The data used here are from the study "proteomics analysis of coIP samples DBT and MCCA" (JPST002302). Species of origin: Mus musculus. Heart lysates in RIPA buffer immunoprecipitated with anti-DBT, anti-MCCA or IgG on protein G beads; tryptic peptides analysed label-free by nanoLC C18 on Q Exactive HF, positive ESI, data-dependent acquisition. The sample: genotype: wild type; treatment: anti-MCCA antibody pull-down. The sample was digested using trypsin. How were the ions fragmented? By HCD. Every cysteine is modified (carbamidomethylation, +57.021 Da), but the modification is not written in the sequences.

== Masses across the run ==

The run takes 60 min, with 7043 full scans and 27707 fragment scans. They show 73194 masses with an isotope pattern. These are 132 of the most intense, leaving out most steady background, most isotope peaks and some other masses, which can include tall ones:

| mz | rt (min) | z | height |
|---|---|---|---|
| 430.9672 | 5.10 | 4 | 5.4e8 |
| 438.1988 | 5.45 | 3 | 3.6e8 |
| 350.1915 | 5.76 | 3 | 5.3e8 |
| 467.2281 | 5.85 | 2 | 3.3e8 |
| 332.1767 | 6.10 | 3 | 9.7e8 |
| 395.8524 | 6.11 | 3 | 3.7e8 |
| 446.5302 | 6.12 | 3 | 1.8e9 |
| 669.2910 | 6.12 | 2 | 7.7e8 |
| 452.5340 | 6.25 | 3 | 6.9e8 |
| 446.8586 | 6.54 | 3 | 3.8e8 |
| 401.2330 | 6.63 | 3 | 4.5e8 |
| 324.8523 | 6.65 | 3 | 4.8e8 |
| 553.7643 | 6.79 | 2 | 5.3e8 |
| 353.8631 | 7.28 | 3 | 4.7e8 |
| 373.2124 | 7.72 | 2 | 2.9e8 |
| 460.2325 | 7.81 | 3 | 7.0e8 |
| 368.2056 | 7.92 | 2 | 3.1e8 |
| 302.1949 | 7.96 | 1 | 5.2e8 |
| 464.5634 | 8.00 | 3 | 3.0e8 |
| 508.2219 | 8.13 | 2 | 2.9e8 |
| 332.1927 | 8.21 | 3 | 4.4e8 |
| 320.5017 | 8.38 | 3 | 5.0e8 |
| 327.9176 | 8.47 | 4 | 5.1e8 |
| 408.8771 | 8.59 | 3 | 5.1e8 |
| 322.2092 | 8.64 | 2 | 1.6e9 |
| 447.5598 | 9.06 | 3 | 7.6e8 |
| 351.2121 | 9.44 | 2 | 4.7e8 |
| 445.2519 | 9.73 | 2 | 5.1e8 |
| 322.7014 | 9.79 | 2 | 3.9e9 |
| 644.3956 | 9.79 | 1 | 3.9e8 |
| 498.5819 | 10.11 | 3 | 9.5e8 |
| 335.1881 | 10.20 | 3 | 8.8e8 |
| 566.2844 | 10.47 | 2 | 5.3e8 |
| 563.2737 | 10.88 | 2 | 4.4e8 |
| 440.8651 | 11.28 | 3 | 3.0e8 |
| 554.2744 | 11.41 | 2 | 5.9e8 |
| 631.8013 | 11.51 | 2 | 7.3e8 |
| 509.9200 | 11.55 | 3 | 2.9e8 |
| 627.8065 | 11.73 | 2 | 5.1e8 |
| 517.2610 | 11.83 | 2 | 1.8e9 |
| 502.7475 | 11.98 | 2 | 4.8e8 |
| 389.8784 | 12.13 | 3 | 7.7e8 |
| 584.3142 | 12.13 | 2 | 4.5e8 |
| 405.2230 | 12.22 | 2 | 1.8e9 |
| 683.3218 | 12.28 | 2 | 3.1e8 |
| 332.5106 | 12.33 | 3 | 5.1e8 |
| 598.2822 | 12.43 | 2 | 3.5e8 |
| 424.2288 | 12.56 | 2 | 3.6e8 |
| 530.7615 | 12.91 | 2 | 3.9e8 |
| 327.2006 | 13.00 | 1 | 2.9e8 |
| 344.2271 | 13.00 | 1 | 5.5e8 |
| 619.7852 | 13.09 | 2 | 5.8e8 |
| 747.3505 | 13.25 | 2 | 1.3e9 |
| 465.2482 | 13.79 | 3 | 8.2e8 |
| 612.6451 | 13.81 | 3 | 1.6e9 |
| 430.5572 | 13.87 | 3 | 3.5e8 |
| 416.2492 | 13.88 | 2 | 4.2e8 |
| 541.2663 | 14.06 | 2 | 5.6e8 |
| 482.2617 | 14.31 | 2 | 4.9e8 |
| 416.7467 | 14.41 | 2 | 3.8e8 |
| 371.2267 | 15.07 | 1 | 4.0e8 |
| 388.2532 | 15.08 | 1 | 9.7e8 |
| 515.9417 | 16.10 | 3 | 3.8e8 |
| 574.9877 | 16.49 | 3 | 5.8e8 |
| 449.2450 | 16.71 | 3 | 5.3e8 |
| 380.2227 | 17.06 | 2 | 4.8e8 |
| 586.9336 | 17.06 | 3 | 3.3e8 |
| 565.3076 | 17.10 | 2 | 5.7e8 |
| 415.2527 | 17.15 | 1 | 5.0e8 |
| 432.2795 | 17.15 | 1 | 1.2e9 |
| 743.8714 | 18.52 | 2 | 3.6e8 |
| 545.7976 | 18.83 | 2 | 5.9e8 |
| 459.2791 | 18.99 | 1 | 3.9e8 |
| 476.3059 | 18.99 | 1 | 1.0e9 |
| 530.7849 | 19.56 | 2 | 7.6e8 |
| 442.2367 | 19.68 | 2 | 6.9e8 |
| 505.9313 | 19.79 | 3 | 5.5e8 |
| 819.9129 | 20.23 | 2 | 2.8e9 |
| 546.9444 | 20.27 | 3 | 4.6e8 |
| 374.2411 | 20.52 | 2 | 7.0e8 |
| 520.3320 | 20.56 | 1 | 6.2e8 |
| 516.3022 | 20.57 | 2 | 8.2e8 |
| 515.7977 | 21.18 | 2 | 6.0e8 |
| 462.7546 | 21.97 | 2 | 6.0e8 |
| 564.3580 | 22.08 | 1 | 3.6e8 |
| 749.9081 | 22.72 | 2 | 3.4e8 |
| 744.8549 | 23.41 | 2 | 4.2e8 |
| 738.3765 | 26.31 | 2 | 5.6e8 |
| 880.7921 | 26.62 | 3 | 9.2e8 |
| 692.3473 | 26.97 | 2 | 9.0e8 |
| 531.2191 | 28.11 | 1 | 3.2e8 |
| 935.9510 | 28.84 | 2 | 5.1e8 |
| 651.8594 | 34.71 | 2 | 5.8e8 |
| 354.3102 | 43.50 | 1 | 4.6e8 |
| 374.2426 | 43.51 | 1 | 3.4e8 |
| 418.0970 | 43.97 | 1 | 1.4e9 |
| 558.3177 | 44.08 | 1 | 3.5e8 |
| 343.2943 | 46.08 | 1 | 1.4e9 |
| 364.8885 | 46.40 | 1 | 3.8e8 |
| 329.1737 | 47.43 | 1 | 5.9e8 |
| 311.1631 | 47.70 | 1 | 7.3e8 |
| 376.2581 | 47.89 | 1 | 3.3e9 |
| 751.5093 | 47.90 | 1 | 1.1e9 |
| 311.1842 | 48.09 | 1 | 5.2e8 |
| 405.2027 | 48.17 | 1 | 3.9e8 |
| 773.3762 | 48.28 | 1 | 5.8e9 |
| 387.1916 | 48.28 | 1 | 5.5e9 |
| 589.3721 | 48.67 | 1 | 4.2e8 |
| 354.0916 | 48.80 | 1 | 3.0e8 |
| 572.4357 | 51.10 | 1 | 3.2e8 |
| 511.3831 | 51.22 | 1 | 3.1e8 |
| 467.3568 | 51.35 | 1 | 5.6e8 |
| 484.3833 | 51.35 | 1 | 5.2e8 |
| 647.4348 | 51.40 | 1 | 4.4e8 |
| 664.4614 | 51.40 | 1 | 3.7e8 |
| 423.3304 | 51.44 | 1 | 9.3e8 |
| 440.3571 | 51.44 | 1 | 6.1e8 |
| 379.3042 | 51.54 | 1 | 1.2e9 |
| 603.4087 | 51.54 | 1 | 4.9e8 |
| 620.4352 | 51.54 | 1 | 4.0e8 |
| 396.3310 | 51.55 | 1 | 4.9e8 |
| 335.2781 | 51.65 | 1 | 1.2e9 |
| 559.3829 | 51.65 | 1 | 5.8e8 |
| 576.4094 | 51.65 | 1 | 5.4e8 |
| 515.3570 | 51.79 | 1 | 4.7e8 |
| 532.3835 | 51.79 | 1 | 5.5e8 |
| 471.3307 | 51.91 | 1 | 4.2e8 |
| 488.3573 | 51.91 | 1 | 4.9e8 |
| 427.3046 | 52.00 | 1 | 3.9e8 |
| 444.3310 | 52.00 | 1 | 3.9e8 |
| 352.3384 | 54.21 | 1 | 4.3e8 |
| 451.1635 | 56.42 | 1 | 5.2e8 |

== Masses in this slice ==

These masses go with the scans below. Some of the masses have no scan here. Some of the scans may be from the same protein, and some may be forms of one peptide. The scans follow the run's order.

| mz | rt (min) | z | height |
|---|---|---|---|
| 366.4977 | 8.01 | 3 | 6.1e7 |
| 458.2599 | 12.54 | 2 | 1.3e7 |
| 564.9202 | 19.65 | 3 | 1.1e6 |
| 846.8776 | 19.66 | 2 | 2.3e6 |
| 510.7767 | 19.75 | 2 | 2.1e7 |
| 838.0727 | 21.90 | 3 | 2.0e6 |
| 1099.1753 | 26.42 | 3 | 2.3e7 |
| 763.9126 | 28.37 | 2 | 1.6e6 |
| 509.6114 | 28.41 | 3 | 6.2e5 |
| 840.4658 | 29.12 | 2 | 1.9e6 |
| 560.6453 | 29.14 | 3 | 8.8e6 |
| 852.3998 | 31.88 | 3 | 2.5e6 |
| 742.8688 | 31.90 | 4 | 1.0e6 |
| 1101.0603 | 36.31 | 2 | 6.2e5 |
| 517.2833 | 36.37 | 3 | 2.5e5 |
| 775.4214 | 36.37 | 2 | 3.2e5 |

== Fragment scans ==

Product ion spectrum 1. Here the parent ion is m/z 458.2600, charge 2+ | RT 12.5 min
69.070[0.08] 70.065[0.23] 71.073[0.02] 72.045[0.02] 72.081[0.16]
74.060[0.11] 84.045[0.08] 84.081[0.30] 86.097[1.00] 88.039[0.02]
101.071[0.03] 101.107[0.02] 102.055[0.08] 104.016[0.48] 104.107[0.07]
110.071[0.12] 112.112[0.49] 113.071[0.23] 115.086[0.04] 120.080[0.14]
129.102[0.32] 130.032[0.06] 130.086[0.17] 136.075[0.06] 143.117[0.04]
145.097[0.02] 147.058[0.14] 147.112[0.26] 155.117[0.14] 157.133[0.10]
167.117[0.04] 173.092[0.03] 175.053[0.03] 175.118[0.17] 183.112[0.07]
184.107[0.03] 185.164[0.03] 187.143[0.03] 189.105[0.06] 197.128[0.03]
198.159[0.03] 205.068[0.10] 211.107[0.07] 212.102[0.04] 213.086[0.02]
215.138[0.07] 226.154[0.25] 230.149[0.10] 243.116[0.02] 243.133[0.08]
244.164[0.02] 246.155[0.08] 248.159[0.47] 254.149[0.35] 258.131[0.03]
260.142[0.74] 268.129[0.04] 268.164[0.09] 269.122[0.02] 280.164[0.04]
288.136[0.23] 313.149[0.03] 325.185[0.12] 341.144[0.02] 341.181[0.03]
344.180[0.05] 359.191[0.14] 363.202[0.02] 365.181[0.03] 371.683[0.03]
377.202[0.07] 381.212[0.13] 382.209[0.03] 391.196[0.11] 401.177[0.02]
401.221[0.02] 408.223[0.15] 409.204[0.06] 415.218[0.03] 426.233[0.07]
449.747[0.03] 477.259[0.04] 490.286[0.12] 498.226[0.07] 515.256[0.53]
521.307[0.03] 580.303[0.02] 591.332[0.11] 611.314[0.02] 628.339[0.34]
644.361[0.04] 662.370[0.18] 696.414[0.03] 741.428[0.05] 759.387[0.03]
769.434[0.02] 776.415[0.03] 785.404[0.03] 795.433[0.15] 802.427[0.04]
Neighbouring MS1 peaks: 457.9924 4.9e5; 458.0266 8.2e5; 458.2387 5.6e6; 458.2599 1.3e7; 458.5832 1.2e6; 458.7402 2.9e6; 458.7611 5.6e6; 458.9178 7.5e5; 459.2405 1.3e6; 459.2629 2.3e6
Top hit: [+26.0157]-INATLETK - probable
Source protein: Myosin-6 (Myh6, Q02566) (or a close relative)
Ions assigned: 74.060 T immonium, 84.045 E-H2O immonium, 84.081 K-NH3 immonium, 86.097 L/I immonium, 101.107 K immonium, 102.055 E immonium, 112.112 a1, 129.102 y1-H2O, 130.086 y1-NH3, 147.112 y1, 226.154 a2, 230.149 y2-H2O, 248.159 y2, 254.149 b2, 325.185 b3, 344.180 internal TLE, 359.191 y3-H2O, 377.202 y3, 408.223 b4-H2O, 409.204 b4-NH3, 415.218 internal ATLE, 426.233 b4, 449.747 precursor-NH3++, 490.286 y4, 521.307 b5-H2O, 591.332 y5, 644.361 y6-H2O, 662.370 y6, 759.387 y7-NH3, 776.415 y7

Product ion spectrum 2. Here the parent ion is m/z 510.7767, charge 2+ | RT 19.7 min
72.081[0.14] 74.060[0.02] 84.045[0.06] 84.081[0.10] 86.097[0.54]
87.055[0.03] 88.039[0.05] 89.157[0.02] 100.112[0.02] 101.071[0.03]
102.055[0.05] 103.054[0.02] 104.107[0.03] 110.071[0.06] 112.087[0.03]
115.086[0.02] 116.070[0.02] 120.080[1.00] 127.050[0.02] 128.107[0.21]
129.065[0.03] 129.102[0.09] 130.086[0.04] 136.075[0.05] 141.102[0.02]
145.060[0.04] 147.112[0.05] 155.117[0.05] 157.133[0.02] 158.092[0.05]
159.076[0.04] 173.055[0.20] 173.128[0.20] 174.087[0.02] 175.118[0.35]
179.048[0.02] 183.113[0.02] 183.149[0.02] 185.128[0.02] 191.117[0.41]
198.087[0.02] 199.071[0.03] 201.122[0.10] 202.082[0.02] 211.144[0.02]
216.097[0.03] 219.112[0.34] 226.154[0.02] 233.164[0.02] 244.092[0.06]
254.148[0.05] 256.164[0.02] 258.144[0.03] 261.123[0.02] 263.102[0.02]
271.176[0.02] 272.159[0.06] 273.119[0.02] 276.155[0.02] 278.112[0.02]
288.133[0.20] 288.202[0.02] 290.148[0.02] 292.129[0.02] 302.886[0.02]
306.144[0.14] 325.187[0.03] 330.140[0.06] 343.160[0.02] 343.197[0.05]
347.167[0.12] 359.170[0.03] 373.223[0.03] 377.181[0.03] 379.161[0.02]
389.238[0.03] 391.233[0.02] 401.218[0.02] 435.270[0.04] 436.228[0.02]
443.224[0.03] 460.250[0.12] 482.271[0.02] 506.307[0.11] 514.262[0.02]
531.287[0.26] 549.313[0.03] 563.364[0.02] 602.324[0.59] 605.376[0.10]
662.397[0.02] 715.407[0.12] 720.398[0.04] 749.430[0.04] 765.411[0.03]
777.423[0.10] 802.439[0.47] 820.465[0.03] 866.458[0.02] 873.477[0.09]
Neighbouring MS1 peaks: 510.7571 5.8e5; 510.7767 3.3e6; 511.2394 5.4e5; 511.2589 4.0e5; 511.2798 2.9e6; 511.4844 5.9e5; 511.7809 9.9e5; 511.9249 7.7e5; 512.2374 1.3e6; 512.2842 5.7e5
Top hit: FASIAAIGDR - secure
Source protein: Myosin-6 (Myh6, Q02566)
Ions assigned: 86.097 L/I immonium, 88.039 D immonium, 112.087 R-NH3 immonium, 120.080 F immonium, 145.060 internal GD-CO, 157.133 internal IA-CO, 158.092 y1-NH3, 159.076 internal AS, 173.055 internal GD, 173.128 internal SI-CO, 175.118 y1, 183.113 internal SI-H2O, 185.128 internal IA, 191.117 a2, 201.122 internal SI, 219.112 b2, 254.148 internal ASI-H2O, 256.164 internal IAA, 272.159 internal ASI, 273.119 y2-NH3, 288.133 b3-H2O, 290.148 y2, 306.144 b3, 330.140 y3-NH3, 343.197 internal ASIA, 347.167 y3, 401.218 b4-H2O, 443.224 y4-NH3, 460.250 y4, 514.262 y5-NH3, 531.287 y5, 602.324 y6, 715.407 y7, 802.439 y8, 873.477 y9

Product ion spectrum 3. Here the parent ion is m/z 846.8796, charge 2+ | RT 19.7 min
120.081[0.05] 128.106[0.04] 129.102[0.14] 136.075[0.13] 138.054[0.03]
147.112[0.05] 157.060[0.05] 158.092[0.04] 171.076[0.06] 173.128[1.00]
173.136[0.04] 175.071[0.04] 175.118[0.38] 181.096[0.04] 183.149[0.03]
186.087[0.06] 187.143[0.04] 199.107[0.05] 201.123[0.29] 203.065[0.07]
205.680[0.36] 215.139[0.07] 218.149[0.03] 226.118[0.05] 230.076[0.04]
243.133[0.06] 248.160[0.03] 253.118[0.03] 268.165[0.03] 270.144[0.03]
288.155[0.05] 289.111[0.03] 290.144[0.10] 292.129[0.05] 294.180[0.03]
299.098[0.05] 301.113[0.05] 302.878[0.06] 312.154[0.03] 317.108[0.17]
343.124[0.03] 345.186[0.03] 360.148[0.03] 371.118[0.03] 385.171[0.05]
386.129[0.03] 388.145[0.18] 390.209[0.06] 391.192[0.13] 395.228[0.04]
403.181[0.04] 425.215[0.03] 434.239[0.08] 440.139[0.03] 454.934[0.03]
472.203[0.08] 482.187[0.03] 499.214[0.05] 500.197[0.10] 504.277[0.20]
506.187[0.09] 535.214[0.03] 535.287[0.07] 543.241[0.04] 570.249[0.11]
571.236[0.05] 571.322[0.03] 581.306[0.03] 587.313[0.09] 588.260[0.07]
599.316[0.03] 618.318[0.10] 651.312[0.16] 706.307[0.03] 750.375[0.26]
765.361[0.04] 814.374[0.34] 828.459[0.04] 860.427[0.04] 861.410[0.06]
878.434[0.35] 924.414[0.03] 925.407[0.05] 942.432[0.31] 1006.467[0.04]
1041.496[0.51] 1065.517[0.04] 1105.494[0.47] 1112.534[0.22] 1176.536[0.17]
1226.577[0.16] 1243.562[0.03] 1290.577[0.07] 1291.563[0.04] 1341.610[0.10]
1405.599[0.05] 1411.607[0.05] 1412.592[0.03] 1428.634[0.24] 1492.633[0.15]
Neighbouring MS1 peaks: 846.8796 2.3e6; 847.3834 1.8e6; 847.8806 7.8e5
Top hit: SISDNAYQYM[+15.9949]LTDR - secure
Source protein: Myosin-6 (Myh6, Q02566) (or a close relative)
Ions assigned: 136.075 Y immonium, 158.092 y1-NH3, 173.128 a2, 175.071 internal SD-CO, 175.118 y1, 186.087 internal NA, 187.143 internal LT-CO, 201.123 b2, 203.065 internal SD, 215.139 internal LT, 230.076 internal DN, 270.144 b3-H2O, 288.155 b3, 290.144 y2, 292.129 internal YQ, 299.098 internal SDN-H2O, 301.113 internal DNA, 317.108 internal SDN, 385.171 b4-H2O, 388.145 internal SDNA, 391.192 y3, 403.181 b4, 499.214 b5-H2O, 500.197 b5-NH3, 504.277 y4, 570.249 b6-H2O, 571.236 b6-NH3, 587.313 y5-CH4SO, 588.260 b6, 651.312 y5, 750.375 y6-CH4SO, 814.374 y6, 878.434 y7-CH4SO, 924.414 y7-H2O, 925.407 y7-NH3, 942.432 y7, 1041.496 y8-CH4SO, 1105.494 y8, 1112.534 y9-CH4SO, 1176.536 y9, 1226.577 y10-CH4SO, 1290.577 y10, 1341.610 y11-CH4SO, 1405.599 y11, 1428.634 y12-CH4SO, 1492.633 y12

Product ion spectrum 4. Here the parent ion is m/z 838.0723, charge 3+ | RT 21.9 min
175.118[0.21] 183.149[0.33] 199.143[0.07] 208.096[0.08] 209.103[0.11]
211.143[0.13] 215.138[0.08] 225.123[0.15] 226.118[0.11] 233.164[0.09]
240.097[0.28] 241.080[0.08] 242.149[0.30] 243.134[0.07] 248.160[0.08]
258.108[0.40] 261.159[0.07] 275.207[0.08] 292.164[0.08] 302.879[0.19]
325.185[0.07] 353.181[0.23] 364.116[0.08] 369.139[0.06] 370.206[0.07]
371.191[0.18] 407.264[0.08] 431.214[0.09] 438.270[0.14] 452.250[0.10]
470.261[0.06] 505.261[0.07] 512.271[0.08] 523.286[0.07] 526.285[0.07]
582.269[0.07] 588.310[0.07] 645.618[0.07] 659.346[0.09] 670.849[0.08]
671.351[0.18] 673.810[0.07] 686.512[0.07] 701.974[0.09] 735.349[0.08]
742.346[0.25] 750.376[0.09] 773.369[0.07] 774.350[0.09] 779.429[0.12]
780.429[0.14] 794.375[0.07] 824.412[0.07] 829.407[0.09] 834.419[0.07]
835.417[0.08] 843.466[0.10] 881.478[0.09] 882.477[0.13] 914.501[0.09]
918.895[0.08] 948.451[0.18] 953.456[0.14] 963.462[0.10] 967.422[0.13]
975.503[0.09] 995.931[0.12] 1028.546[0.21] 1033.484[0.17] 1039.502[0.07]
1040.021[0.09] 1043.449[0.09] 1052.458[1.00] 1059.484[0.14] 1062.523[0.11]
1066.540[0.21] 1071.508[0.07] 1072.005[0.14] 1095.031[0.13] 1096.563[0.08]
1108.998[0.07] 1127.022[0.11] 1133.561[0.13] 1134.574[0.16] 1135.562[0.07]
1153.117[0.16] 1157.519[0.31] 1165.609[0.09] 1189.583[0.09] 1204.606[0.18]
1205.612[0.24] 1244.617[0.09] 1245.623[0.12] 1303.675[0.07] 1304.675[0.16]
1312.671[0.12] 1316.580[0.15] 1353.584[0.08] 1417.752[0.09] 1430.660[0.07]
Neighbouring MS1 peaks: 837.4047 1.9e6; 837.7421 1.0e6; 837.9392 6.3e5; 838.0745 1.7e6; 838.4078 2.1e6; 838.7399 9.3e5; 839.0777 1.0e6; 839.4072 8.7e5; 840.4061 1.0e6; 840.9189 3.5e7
Top hit: LQQFFNHHM[+15.9949]FVLEQEEYKK picked at isotope +1 - probable
Source protein: Myosin-6 (Myh6, Q02566) (or a close relative)
Ions assigned: 225.123 b2-NH3, 242.149 b2, 275.207 y2, 353.181 b3-NH3, 370.206 b3, 438.270 y3, 673.810 b10++, 824.412 y6, 953.456 y7, 1039.502 y16-CH4SO++, 1066.540 y8, 1071.508 y16++, 1072.005 y16++ M+1, 1127.022 y17-NH3++, 1165.609 y9, 1312.671 y10

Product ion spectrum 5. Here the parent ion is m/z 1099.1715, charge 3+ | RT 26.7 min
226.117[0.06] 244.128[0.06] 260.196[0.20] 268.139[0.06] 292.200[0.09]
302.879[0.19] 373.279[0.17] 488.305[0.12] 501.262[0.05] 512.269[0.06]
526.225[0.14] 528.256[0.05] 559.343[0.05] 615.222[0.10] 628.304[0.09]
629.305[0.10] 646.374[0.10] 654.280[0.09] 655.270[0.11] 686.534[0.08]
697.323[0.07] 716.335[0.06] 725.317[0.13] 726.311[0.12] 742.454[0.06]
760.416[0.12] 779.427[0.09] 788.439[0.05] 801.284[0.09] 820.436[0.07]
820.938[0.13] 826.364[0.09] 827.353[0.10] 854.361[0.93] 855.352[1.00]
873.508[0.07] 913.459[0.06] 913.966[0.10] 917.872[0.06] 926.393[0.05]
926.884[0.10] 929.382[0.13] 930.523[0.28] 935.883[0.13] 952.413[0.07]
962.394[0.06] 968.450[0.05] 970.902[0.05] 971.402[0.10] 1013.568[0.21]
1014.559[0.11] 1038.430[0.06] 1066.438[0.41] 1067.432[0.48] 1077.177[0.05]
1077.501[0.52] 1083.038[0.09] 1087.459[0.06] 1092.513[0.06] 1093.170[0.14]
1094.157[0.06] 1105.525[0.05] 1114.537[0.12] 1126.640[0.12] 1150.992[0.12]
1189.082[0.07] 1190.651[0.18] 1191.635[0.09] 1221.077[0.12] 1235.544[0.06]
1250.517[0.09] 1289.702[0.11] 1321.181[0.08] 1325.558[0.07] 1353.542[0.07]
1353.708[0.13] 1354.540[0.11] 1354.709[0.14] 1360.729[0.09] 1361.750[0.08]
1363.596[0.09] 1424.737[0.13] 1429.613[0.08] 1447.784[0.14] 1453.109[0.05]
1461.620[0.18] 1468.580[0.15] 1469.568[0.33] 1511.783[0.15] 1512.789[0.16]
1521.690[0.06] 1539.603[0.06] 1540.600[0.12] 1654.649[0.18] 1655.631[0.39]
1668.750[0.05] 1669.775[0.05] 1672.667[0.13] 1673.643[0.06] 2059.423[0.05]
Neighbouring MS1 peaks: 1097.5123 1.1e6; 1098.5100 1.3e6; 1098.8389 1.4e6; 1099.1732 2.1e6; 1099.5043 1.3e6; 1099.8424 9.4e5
Top hit: QREEQ[+0.9840]AEPDGTEDADKSAYLMGLNSADLLK - probable
Source protein: Myosin-6 (Myh6, Q02566)
Ions assigned: 244.128 internal DK, 260.196 y2, 268.139 b2-NH3, 373.279 y3, 488.305 y4, 526.225 b4-NH3, 559.343 y5, 615.222 internal PDGTED, 646.374 y6, 654.280 b5-H2O, 655.270 b5-NH3, 725.317 b6-H2O, 760.416 y7, 854.361 b7-H2O, 855.352 b7-NH3, 873.508 y8, 930.523 y9, 935.883 b17-NH3++, 970.902 b18-H2O++, 971.402 b18-NH3++, 1066.438 b9-H2O, 1067.432 b9-NH3, 1093.170 precursor-H2O+++, 1353.542 b12-H2O, 1354.540 b12-NH3, 1453.109 b27-H2O++, 1468.580 b13-H2O, 1469.568 b13-NH3, 1539.603 b14-H2O, 1540.600 b14-NH3, 1654.649 b15-H2O, 1655.631 b15-NH3

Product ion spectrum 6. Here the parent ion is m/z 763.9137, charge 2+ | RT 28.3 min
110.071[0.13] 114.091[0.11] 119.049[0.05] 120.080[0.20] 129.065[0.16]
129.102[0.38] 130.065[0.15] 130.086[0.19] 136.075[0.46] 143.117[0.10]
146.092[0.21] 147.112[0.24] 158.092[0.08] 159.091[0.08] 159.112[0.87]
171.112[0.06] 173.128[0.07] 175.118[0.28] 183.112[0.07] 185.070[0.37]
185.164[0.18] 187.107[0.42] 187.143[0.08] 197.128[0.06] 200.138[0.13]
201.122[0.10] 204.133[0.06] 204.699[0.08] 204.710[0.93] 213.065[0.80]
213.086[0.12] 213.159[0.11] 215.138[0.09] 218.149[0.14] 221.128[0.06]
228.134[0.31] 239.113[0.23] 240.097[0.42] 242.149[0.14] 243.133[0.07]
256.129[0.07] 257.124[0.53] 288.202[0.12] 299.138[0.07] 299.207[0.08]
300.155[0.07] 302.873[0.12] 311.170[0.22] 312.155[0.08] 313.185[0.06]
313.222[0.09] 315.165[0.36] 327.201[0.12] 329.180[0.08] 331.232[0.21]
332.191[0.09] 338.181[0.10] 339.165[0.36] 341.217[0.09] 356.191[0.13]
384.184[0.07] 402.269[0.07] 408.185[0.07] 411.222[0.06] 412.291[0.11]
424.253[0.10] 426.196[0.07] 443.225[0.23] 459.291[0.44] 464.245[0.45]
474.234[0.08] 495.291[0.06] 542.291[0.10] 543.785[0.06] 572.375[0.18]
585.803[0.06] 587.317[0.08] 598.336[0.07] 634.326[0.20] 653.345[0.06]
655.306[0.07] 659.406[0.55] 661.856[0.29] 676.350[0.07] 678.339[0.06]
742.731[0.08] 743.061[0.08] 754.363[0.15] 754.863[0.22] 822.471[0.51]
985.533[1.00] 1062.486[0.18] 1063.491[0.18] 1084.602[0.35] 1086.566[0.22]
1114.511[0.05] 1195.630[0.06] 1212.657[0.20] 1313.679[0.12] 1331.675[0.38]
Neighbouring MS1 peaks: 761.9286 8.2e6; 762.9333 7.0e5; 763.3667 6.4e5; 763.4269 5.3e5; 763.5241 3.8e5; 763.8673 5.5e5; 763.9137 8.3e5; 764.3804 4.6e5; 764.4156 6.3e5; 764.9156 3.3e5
Top hit: SVQQVYYSIGALAK - secure
Source protein: Myosin-6 (Myh6, Q02566)
Ions assigned: 129.102 y1-H2O, 130.086 y1-NH3, 136.075 Y immonium, 147.112 y1, 159.112 a2, 187.107 b2, 200.138 y2-H2O, 201.122 y2-NH3, 218.149 y2, 242.149 internal IGA, 313.185 internal GALA, 313.222 y3-H2O, 315.165 b3, 329.180 internal SIGA, 331.232 y3, 356.191 internal VQQ, 402.269 y4, 426.196 b4-NH3, 443.225 b4, 459.291 y5, 542.291 b5, 572.375 y6, 659.406 y7, 661.856 y12-H2O++, 822.471 y8, 985.533 y9, 1084.602 y10, 1195.630 y11-NH3, 1212.657 y11

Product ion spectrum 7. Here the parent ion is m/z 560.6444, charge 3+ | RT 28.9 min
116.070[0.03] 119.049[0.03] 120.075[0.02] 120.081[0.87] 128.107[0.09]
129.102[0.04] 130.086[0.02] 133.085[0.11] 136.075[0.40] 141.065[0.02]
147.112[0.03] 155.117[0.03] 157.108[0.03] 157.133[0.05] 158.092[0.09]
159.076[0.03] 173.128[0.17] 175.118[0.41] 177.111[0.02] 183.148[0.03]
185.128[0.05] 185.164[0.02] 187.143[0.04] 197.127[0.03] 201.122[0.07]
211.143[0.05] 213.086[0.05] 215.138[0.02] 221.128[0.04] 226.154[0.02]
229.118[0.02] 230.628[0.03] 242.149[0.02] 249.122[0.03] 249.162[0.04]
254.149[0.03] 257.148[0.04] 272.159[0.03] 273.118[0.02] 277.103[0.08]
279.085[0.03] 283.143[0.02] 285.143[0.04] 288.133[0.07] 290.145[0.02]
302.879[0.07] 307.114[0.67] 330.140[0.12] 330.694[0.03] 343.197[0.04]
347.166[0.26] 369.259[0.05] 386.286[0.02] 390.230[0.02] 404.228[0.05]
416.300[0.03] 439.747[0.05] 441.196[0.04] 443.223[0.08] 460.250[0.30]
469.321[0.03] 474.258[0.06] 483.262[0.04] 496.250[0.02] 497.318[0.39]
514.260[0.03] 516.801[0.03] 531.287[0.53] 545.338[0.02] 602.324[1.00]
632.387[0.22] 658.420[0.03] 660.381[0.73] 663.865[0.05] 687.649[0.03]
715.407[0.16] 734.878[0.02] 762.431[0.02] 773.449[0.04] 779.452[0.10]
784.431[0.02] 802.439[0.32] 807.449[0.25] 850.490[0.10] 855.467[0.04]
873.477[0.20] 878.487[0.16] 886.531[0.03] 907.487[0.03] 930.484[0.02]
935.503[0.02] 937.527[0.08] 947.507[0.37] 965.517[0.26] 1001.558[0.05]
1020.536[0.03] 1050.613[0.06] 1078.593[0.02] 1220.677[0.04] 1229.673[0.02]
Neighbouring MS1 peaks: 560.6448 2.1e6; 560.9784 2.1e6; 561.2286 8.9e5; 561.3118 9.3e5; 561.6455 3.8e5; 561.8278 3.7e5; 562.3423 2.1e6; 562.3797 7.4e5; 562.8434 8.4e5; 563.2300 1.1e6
Relative to scan 2, this peptide measures about 659.37 Da heavier. Shared peaks include that scan's y2, y3, y4, y5, y6, y7, y8 and y9. Shifted by that mass: scan 2's b2 to 878.487 (b7 here), b3 to 965.517 (b8 here).
Top hit: RVIQYFASIAAIGDR - secure
Source protein: Myosin-6 (Myh6, Q02566)
Ions assigned: 120.081 b2-NH3++, 136.075 Y immonium, 141.065 internal AS-H2O, 157.108 y1-H2O, 157.133 internal IA-CO, 158.092 y1-NH3, 159.076 internal AS, 173.128 internal SI-CO, 175.118 y1, 185.128 internal IA, 201.122 internal SI, 230.628 y4++, 242.149 internal IQ, 249.162 b4++, 254.149 internal ASI-H2O, 272.159 internal ASI, 273.118 y2-NH3, 290.145 y2, 330.140 y3-NH3, 330.694 b5++, 343.197 internal ASIA, 347.166 y3, 369.259 b3, 404.228 b6++, 439.747 b7++, 443.223 y4-NH3, 460.250 y4, 469.321 a4, 474.258 b8-H2O++, 483.262 b8++, 497.318 b4, 514.260 y5-NH3, 531.287 y5, 602.324 y6, 632.387 a5, 660.381 b5, 715.407 y7, 779.452 a6, 784.431 y8-H2O, 802.439 y8, 807.449 b6, 850.490 a7, 855.467 y9-H2O, 873.477 y9, 878.487 b7, 937.527 a8, 947.507 b8-H2O, 965.517 b8, 1020.536 y10, 1050.613 a9, 1078.593 b9, 1220.677 b11

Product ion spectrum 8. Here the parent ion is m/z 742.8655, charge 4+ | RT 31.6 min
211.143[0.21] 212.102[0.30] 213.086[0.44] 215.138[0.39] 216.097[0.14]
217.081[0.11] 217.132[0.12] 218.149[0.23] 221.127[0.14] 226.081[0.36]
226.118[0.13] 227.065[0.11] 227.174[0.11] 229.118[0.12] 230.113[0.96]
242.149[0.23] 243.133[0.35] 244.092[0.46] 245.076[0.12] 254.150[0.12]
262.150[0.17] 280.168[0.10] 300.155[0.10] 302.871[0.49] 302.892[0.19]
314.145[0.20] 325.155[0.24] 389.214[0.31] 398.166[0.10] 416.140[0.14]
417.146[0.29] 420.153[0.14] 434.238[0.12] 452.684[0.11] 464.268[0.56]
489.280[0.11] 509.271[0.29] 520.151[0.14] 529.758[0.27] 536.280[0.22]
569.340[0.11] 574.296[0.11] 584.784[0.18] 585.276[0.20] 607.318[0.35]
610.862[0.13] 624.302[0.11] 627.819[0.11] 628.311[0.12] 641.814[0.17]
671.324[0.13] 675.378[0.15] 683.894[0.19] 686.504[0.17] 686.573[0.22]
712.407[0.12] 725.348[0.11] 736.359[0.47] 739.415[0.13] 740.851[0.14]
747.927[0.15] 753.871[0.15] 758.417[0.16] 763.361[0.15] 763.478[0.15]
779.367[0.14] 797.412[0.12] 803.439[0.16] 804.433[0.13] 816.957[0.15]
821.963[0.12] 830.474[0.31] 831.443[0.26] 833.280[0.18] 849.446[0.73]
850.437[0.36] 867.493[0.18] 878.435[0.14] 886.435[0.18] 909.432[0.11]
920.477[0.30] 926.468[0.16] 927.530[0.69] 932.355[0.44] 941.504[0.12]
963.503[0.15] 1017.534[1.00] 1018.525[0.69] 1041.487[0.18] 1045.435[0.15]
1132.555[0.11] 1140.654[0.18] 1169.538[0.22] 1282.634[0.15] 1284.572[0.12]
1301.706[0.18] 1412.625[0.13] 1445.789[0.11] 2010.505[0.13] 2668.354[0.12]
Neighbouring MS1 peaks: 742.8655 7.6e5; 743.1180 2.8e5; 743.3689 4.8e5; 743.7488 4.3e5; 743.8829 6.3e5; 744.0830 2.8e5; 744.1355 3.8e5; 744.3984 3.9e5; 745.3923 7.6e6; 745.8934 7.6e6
Top hit: ENPN[+0.9840]ANKGTLEDQIIQANPALEAFGNAK - uncertain or ENPNAN[+0.9840]KGTLEDQIIQANPALEAFGNAK - uncertain
Source protein: Myosin-6 (Myh6, Q02566), if the peptide is right
Ions assigned for the first candidate: 216.097 a2, 218.149 y2, 226.081 b2-H2O, 227.065 b2-NH3, 244.092 b2, 314.145 internal QAN, 389.214 y4, 398.166 internal NPN[+0.9840]A, 509.271 y10++, 536.280 y5, 585.276 b11++, 607.318 y6, 736.359 y7, 763.361 b14++, 831.443 y8-H2O, 849.446 y8, 920.477 y9, 1017.534 y10, 1169.538 b11, 1284.572 b12, 1412.625 b13

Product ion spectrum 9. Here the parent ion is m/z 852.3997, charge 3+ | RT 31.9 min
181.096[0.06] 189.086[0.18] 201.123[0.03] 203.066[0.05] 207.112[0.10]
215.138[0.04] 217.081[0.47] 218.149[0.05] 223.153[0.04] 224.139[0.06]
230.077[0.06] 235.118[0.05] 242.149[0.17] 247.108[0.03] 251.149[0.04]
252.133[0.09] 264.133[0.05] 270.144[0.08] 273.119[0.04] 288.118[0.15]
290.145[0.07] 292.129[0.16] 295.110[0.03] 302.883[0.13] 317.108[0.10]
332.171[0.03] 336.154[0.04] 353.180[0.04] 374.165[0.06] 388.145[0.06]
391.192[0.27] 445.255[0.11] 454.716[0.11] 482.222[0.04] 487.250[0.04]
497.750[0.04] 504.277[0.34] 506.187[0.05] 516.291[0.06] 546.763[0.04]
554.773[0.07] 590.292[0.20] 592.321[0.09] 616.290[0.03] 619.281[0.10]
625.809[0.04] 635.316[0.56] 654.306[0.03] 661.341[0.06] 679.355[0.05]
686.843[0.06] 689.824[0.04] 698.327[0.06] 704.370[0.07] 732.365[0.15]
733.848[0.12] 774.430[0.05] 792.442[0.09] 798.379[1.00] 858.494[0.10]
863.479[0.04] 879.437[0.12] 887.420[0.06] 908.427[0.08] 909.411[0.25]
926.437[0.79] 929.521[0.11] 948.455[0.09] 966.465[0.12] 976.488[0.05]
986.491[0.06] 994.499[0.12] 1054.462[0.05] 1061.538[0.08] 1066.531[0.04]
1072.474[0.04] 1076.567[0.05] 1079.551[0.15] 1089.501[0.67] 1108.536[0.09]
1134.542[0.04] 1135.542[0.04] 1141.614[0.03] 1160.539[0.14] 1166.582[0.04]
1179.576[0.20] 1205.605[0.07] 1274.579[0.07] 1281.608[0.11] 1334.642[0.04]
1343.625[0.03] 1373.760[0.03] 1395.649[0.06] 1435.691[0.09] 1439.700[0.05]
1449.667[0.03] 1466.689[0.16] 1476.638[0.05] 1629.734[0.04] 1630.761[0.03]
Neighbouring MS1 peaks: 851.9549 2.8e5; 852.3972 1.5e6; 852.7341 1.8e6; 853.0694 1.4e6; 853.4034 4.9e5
Against scan 3, this peptide measures about 862.43 Da heavier. Shared peaks include scan 3's y2, y3 and y4.
Top hit: SEAPPHIFSISDNAYQYMLTDR - secure
Source protein: Myosin-6 (Myh6, Q02566) (or a close relative)
Ions assigned: 189.086 a2, 201.123 internal SI, 203.066 internal SD, 215.138 internal LT, 217.081 b2, 223.153 internal HI-CO, 230.077 internal DN, 235.118 internal PH, 251.149 internal HI, 264.133 internal YQ-CO, 273.119 y2-NH3, 288.118 b3, 290.145 y2, 292.129 internal YQ, 295.110 internal YM, 317.108 internal SDN, 332.171 internal PPH, 374.165 y3-NH3, 388.145 internal SDNA, 391.192 y3, 445.255 internal PPHI, 454.716 y7-H2O++, 482.222 b5, 487.250 y4-NH3, 504.277 y4, 592.321 internal PPHIF, 619.281 b6, 635.316 y5, 679.355 internal PPHIFS, 698.327 b13++, 704.370 a7, 732.365 b7, 733.848 b14++, 798.379 y6, 879.437 b8, 908.427 y7-H2O, 909.411 y7-NH3, 926.437 y7, 948.455 b9-H2O, 966.465 b9, 1061.538 b10-H2O, 1072.474 y8-NH3, 1079.551 b10, 1089.501 y8, 1134.542 y19++, 1160.539 y9, 1166.582 b11, 1274.579 y10, 1281.608 b12, 1395.649 b13, 1449.667 b14-NH3, 1466.689 b14, 1476.638 y12

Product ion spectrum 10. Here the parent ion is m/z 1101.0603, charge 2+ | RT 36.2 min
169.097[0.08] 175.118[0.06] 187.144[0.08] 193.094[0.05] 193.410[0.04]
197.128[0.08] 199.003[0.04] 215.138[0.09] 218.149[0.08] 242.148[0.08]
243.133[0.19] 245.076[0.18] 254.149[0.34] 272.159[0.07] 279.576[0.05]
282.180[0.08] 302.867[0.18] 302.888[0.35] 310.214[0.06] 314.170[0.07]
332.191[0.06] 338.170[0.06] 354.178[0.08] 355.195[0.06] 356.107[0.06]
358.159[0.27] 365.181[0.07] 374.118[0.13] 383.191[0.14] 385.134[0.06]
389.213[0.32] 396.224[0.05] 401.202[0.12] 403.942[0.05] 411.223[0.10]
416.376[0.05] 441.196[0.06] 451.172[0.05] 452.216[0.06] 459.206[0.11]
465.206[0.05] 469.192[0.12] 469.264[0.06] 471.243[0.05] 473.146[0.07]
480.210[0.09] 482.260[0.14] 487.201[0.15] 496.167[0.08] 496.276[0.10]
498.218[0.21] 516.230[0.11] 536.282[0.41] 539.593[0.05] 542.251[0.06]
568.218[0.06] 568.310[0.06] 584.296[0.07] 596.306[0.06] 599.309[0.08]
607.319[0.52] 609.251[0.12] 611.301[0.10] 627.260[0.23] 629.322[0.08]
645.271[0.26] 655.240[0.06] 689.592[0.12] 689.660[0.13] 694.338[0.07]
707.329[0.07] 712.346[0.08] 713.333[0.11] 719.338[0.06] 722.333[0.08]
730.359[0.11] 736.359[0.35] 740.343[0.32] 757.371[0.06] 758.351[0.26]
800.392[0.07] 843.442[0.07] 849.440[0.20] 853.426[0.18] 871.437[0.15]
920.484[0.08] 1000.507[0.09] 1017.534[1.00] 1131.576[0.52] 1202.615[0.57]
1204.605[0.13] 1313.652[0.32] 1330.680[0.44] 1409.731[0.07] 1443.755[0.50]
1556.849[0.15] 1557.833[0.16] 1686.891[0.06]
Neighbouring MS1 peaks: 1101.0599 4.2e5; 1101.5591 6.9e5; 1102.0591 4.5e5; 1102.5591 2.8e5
Top hit: GTLEDQ[+0.9840]IIQANPALEAFGNAK - secure
Source protein: Myosin-6 (Myh6, Q02566) (or a close relative)
Ions assigned: 169.097 internal PA, 187.144 internal TL-CO, 197.128 internal TL-H2O, 215.138 internal TL, 218.149 y2, 242.148 internal IQ, 243.133 internal LE, 245.076 internal ED, 254.149 b3-H2O, 272.159 b3, 282.180 internal PAL, 314.170 internal ALE, 332.191 y3, 354.178 internal ANPA, 356.107 internal EDQ[+0.9840]-H2O, 358.159 internal LED, 374.118 internal EDQ[+0.9840], 383.191 b4-H2O, 389.213 y4, 396.224 internal NPAL, 401.202 b4, 411.223 internal PALE, 459.206 internal TLED, 471.243 internal DQ[+0.9840]II, 482.260 internal PALEA, 487.201 internal LEDQ[+0.9840], 498.218 b5-H2O, 516.230 b5, 536.282 y5, 607.319 y6, 627.260 b6-H2O, 645.271 b6, 719.338 y7-NH3, 730.359 a7, 736.359 y7, 740.343 b7-H2O, 758.351 b7, 843.442 y16++, 849.440 y8, 853.426 b8-H2O, 871.437 b8, 920.484 y9, 1000.507 y10-NH3, 1017.534 y10, 1131.576 y11, 1202.615 y12, 1313.652 y13-NH3, 1330.680 y13, 1443.755 y14, 1556.849 y15

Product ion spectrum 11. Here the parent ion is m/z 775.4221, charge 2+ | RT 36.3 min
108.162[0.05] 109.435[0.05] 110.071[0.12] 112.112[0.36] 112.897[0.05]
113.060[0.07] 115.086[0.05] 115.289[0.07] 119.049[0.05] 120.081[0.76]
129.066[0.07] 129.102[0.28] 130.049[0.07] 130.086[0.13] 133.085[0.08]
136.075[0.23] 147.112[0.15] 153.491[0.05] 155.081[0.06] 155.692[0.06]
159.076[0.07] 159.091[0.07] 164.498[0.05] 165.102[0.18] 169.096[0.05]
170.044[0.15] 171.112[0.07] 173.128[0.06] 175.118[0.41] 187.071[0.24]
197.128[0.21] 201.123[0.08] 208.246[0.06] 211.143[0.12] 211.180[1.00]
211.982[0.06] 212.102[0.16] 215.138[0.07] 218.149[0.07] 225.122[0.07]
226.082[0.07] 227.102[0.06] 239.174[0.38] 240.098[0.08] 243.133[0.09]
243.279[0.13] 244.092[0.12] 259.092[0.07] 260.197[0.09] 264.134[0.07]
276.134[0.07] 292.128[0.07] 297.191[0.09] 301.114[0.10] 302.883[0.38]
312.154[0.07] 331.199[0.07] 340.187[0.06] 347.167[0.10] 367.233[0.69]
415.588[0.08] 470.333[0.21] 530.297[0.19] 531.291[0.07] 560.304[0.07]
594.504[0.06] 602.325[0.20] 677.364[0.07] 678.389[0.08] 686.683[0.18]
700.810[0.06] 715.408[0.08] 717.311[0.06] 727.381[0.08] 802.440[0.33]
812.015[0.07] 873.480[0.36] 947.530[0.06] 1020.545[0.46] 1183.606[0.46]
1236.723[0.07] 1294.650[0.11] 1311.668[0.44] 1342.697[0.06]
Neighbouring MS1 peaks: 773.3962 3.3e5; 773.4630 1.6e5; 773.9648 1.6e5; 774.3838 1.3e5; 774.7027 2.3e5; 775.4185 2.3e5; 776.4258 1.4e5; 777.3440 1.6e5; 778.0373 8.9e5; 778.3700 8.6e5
Relative to scan 7, the neutral mass is about 130.08 Da lighter. Recurring here: scan 7's y1, y3, y5, y6, y7, y8, y9 and y10. Moved by the same mass: scan 7's b3 to 239.174 (b2 here), b4 to 367.233 (b3 here), b5 to 530.297 (b4 here), b6 to 677.364 (b5 here).
Top hit: [+26.0157]-VIQYFASIAAIGDR - probable
Source protein: Myosin-6 (Myh6, Q02566)
Ions assigned: 120.081 F immonium, 136.075 Y immonium, 159.076 internal AS, 171.112 internal IG, 173.128 internal SI-CO, 175.118 y1, 201.123 internal SI, 211.180 a2, 239.174 b2, 264.134 internal QY-CO, 292.128 internal QY, 347.167 y3, 367.233 b3, 530.297 b4, 531.291 y5, 602.325 y6, 677.364 b5, 715.408 y7, 802.440 y8, 873.480 y9, 1020.545 y10, 1183.606 y11, 1294.650 y12-NH3, 1311.668 y12

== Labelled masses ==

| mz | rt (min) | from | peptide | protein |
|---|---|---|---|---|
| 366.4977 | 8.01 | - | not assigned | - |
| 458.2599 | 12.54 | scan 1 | [+26.0157]-INATLETK | Myh6 (or a close relative) |
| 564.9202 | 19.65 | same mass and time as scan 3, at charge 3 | SISDNAYQYM[+15.9949]LTDR | Myh6 (or a close relative) |
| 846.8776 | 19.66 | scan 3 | SISDNAYQYM[+15.9949]LTDR | Myh6 (or a close relative) |
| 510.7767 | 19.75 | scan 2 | FASIAAIGDR | Myh6 |
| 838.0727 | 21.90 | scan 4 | LQQFFNHHM[+15.9949]FVLEQEEYKK picked at isotope +1 | Myh6 (or a close relative) |
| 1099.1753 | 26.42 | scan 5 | QREEQ[+0.9840]AEPDGTEDADKSAYLMGLNSADLLK | Myh6 |
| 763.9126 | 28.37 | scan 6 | SVQQVYYSIGALAK | Myh6 |
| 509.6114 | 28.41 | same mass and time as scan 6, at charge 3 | SVQQVYYSIGALAK | Myh6 |
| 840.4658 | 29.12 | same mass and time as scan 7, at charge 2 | RVIQYFASIAAIGDR | Myh6 |
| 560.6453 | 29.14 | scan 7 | RVIQYFASIAAIGDR | Myh6 |
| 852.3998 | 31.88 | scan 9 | SEAPPHIFSISDNAYQYMLTDR | Myh6 (or a close relative) |
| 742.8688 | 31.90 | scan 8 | ENPN[+0.9840]ANKGTLEDQIIQANPALEAFGNAK (only a guess) | Myh6, if the peptide is right |
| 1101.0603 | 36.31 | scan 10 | GTLEDQ[+0.9840]IIQANPALEAFGNAK | Myh6 (or a close relative) |
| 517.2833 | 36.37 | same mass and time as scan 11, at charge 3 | [+26.0157]-VIQYFASIAAIGDR | Myh6 |
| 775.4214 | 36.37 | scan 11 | [+26.0157]-VIQYFASIAAIGDR | Myh6 |

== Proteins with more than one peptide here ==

- Scans 1, 2, 3, 4, 5, 6, 7, 9, 10 and 11: 10 peptides of Myosin-6 (Myh6, Q02566). These scans cover residues 148-169, 190-204, 215-235, 369-398, 417-430, 444-451 and 486-504 of its 1938 residues. 5 of the peptides could also come from a close relative. Scan 8 may belong here too.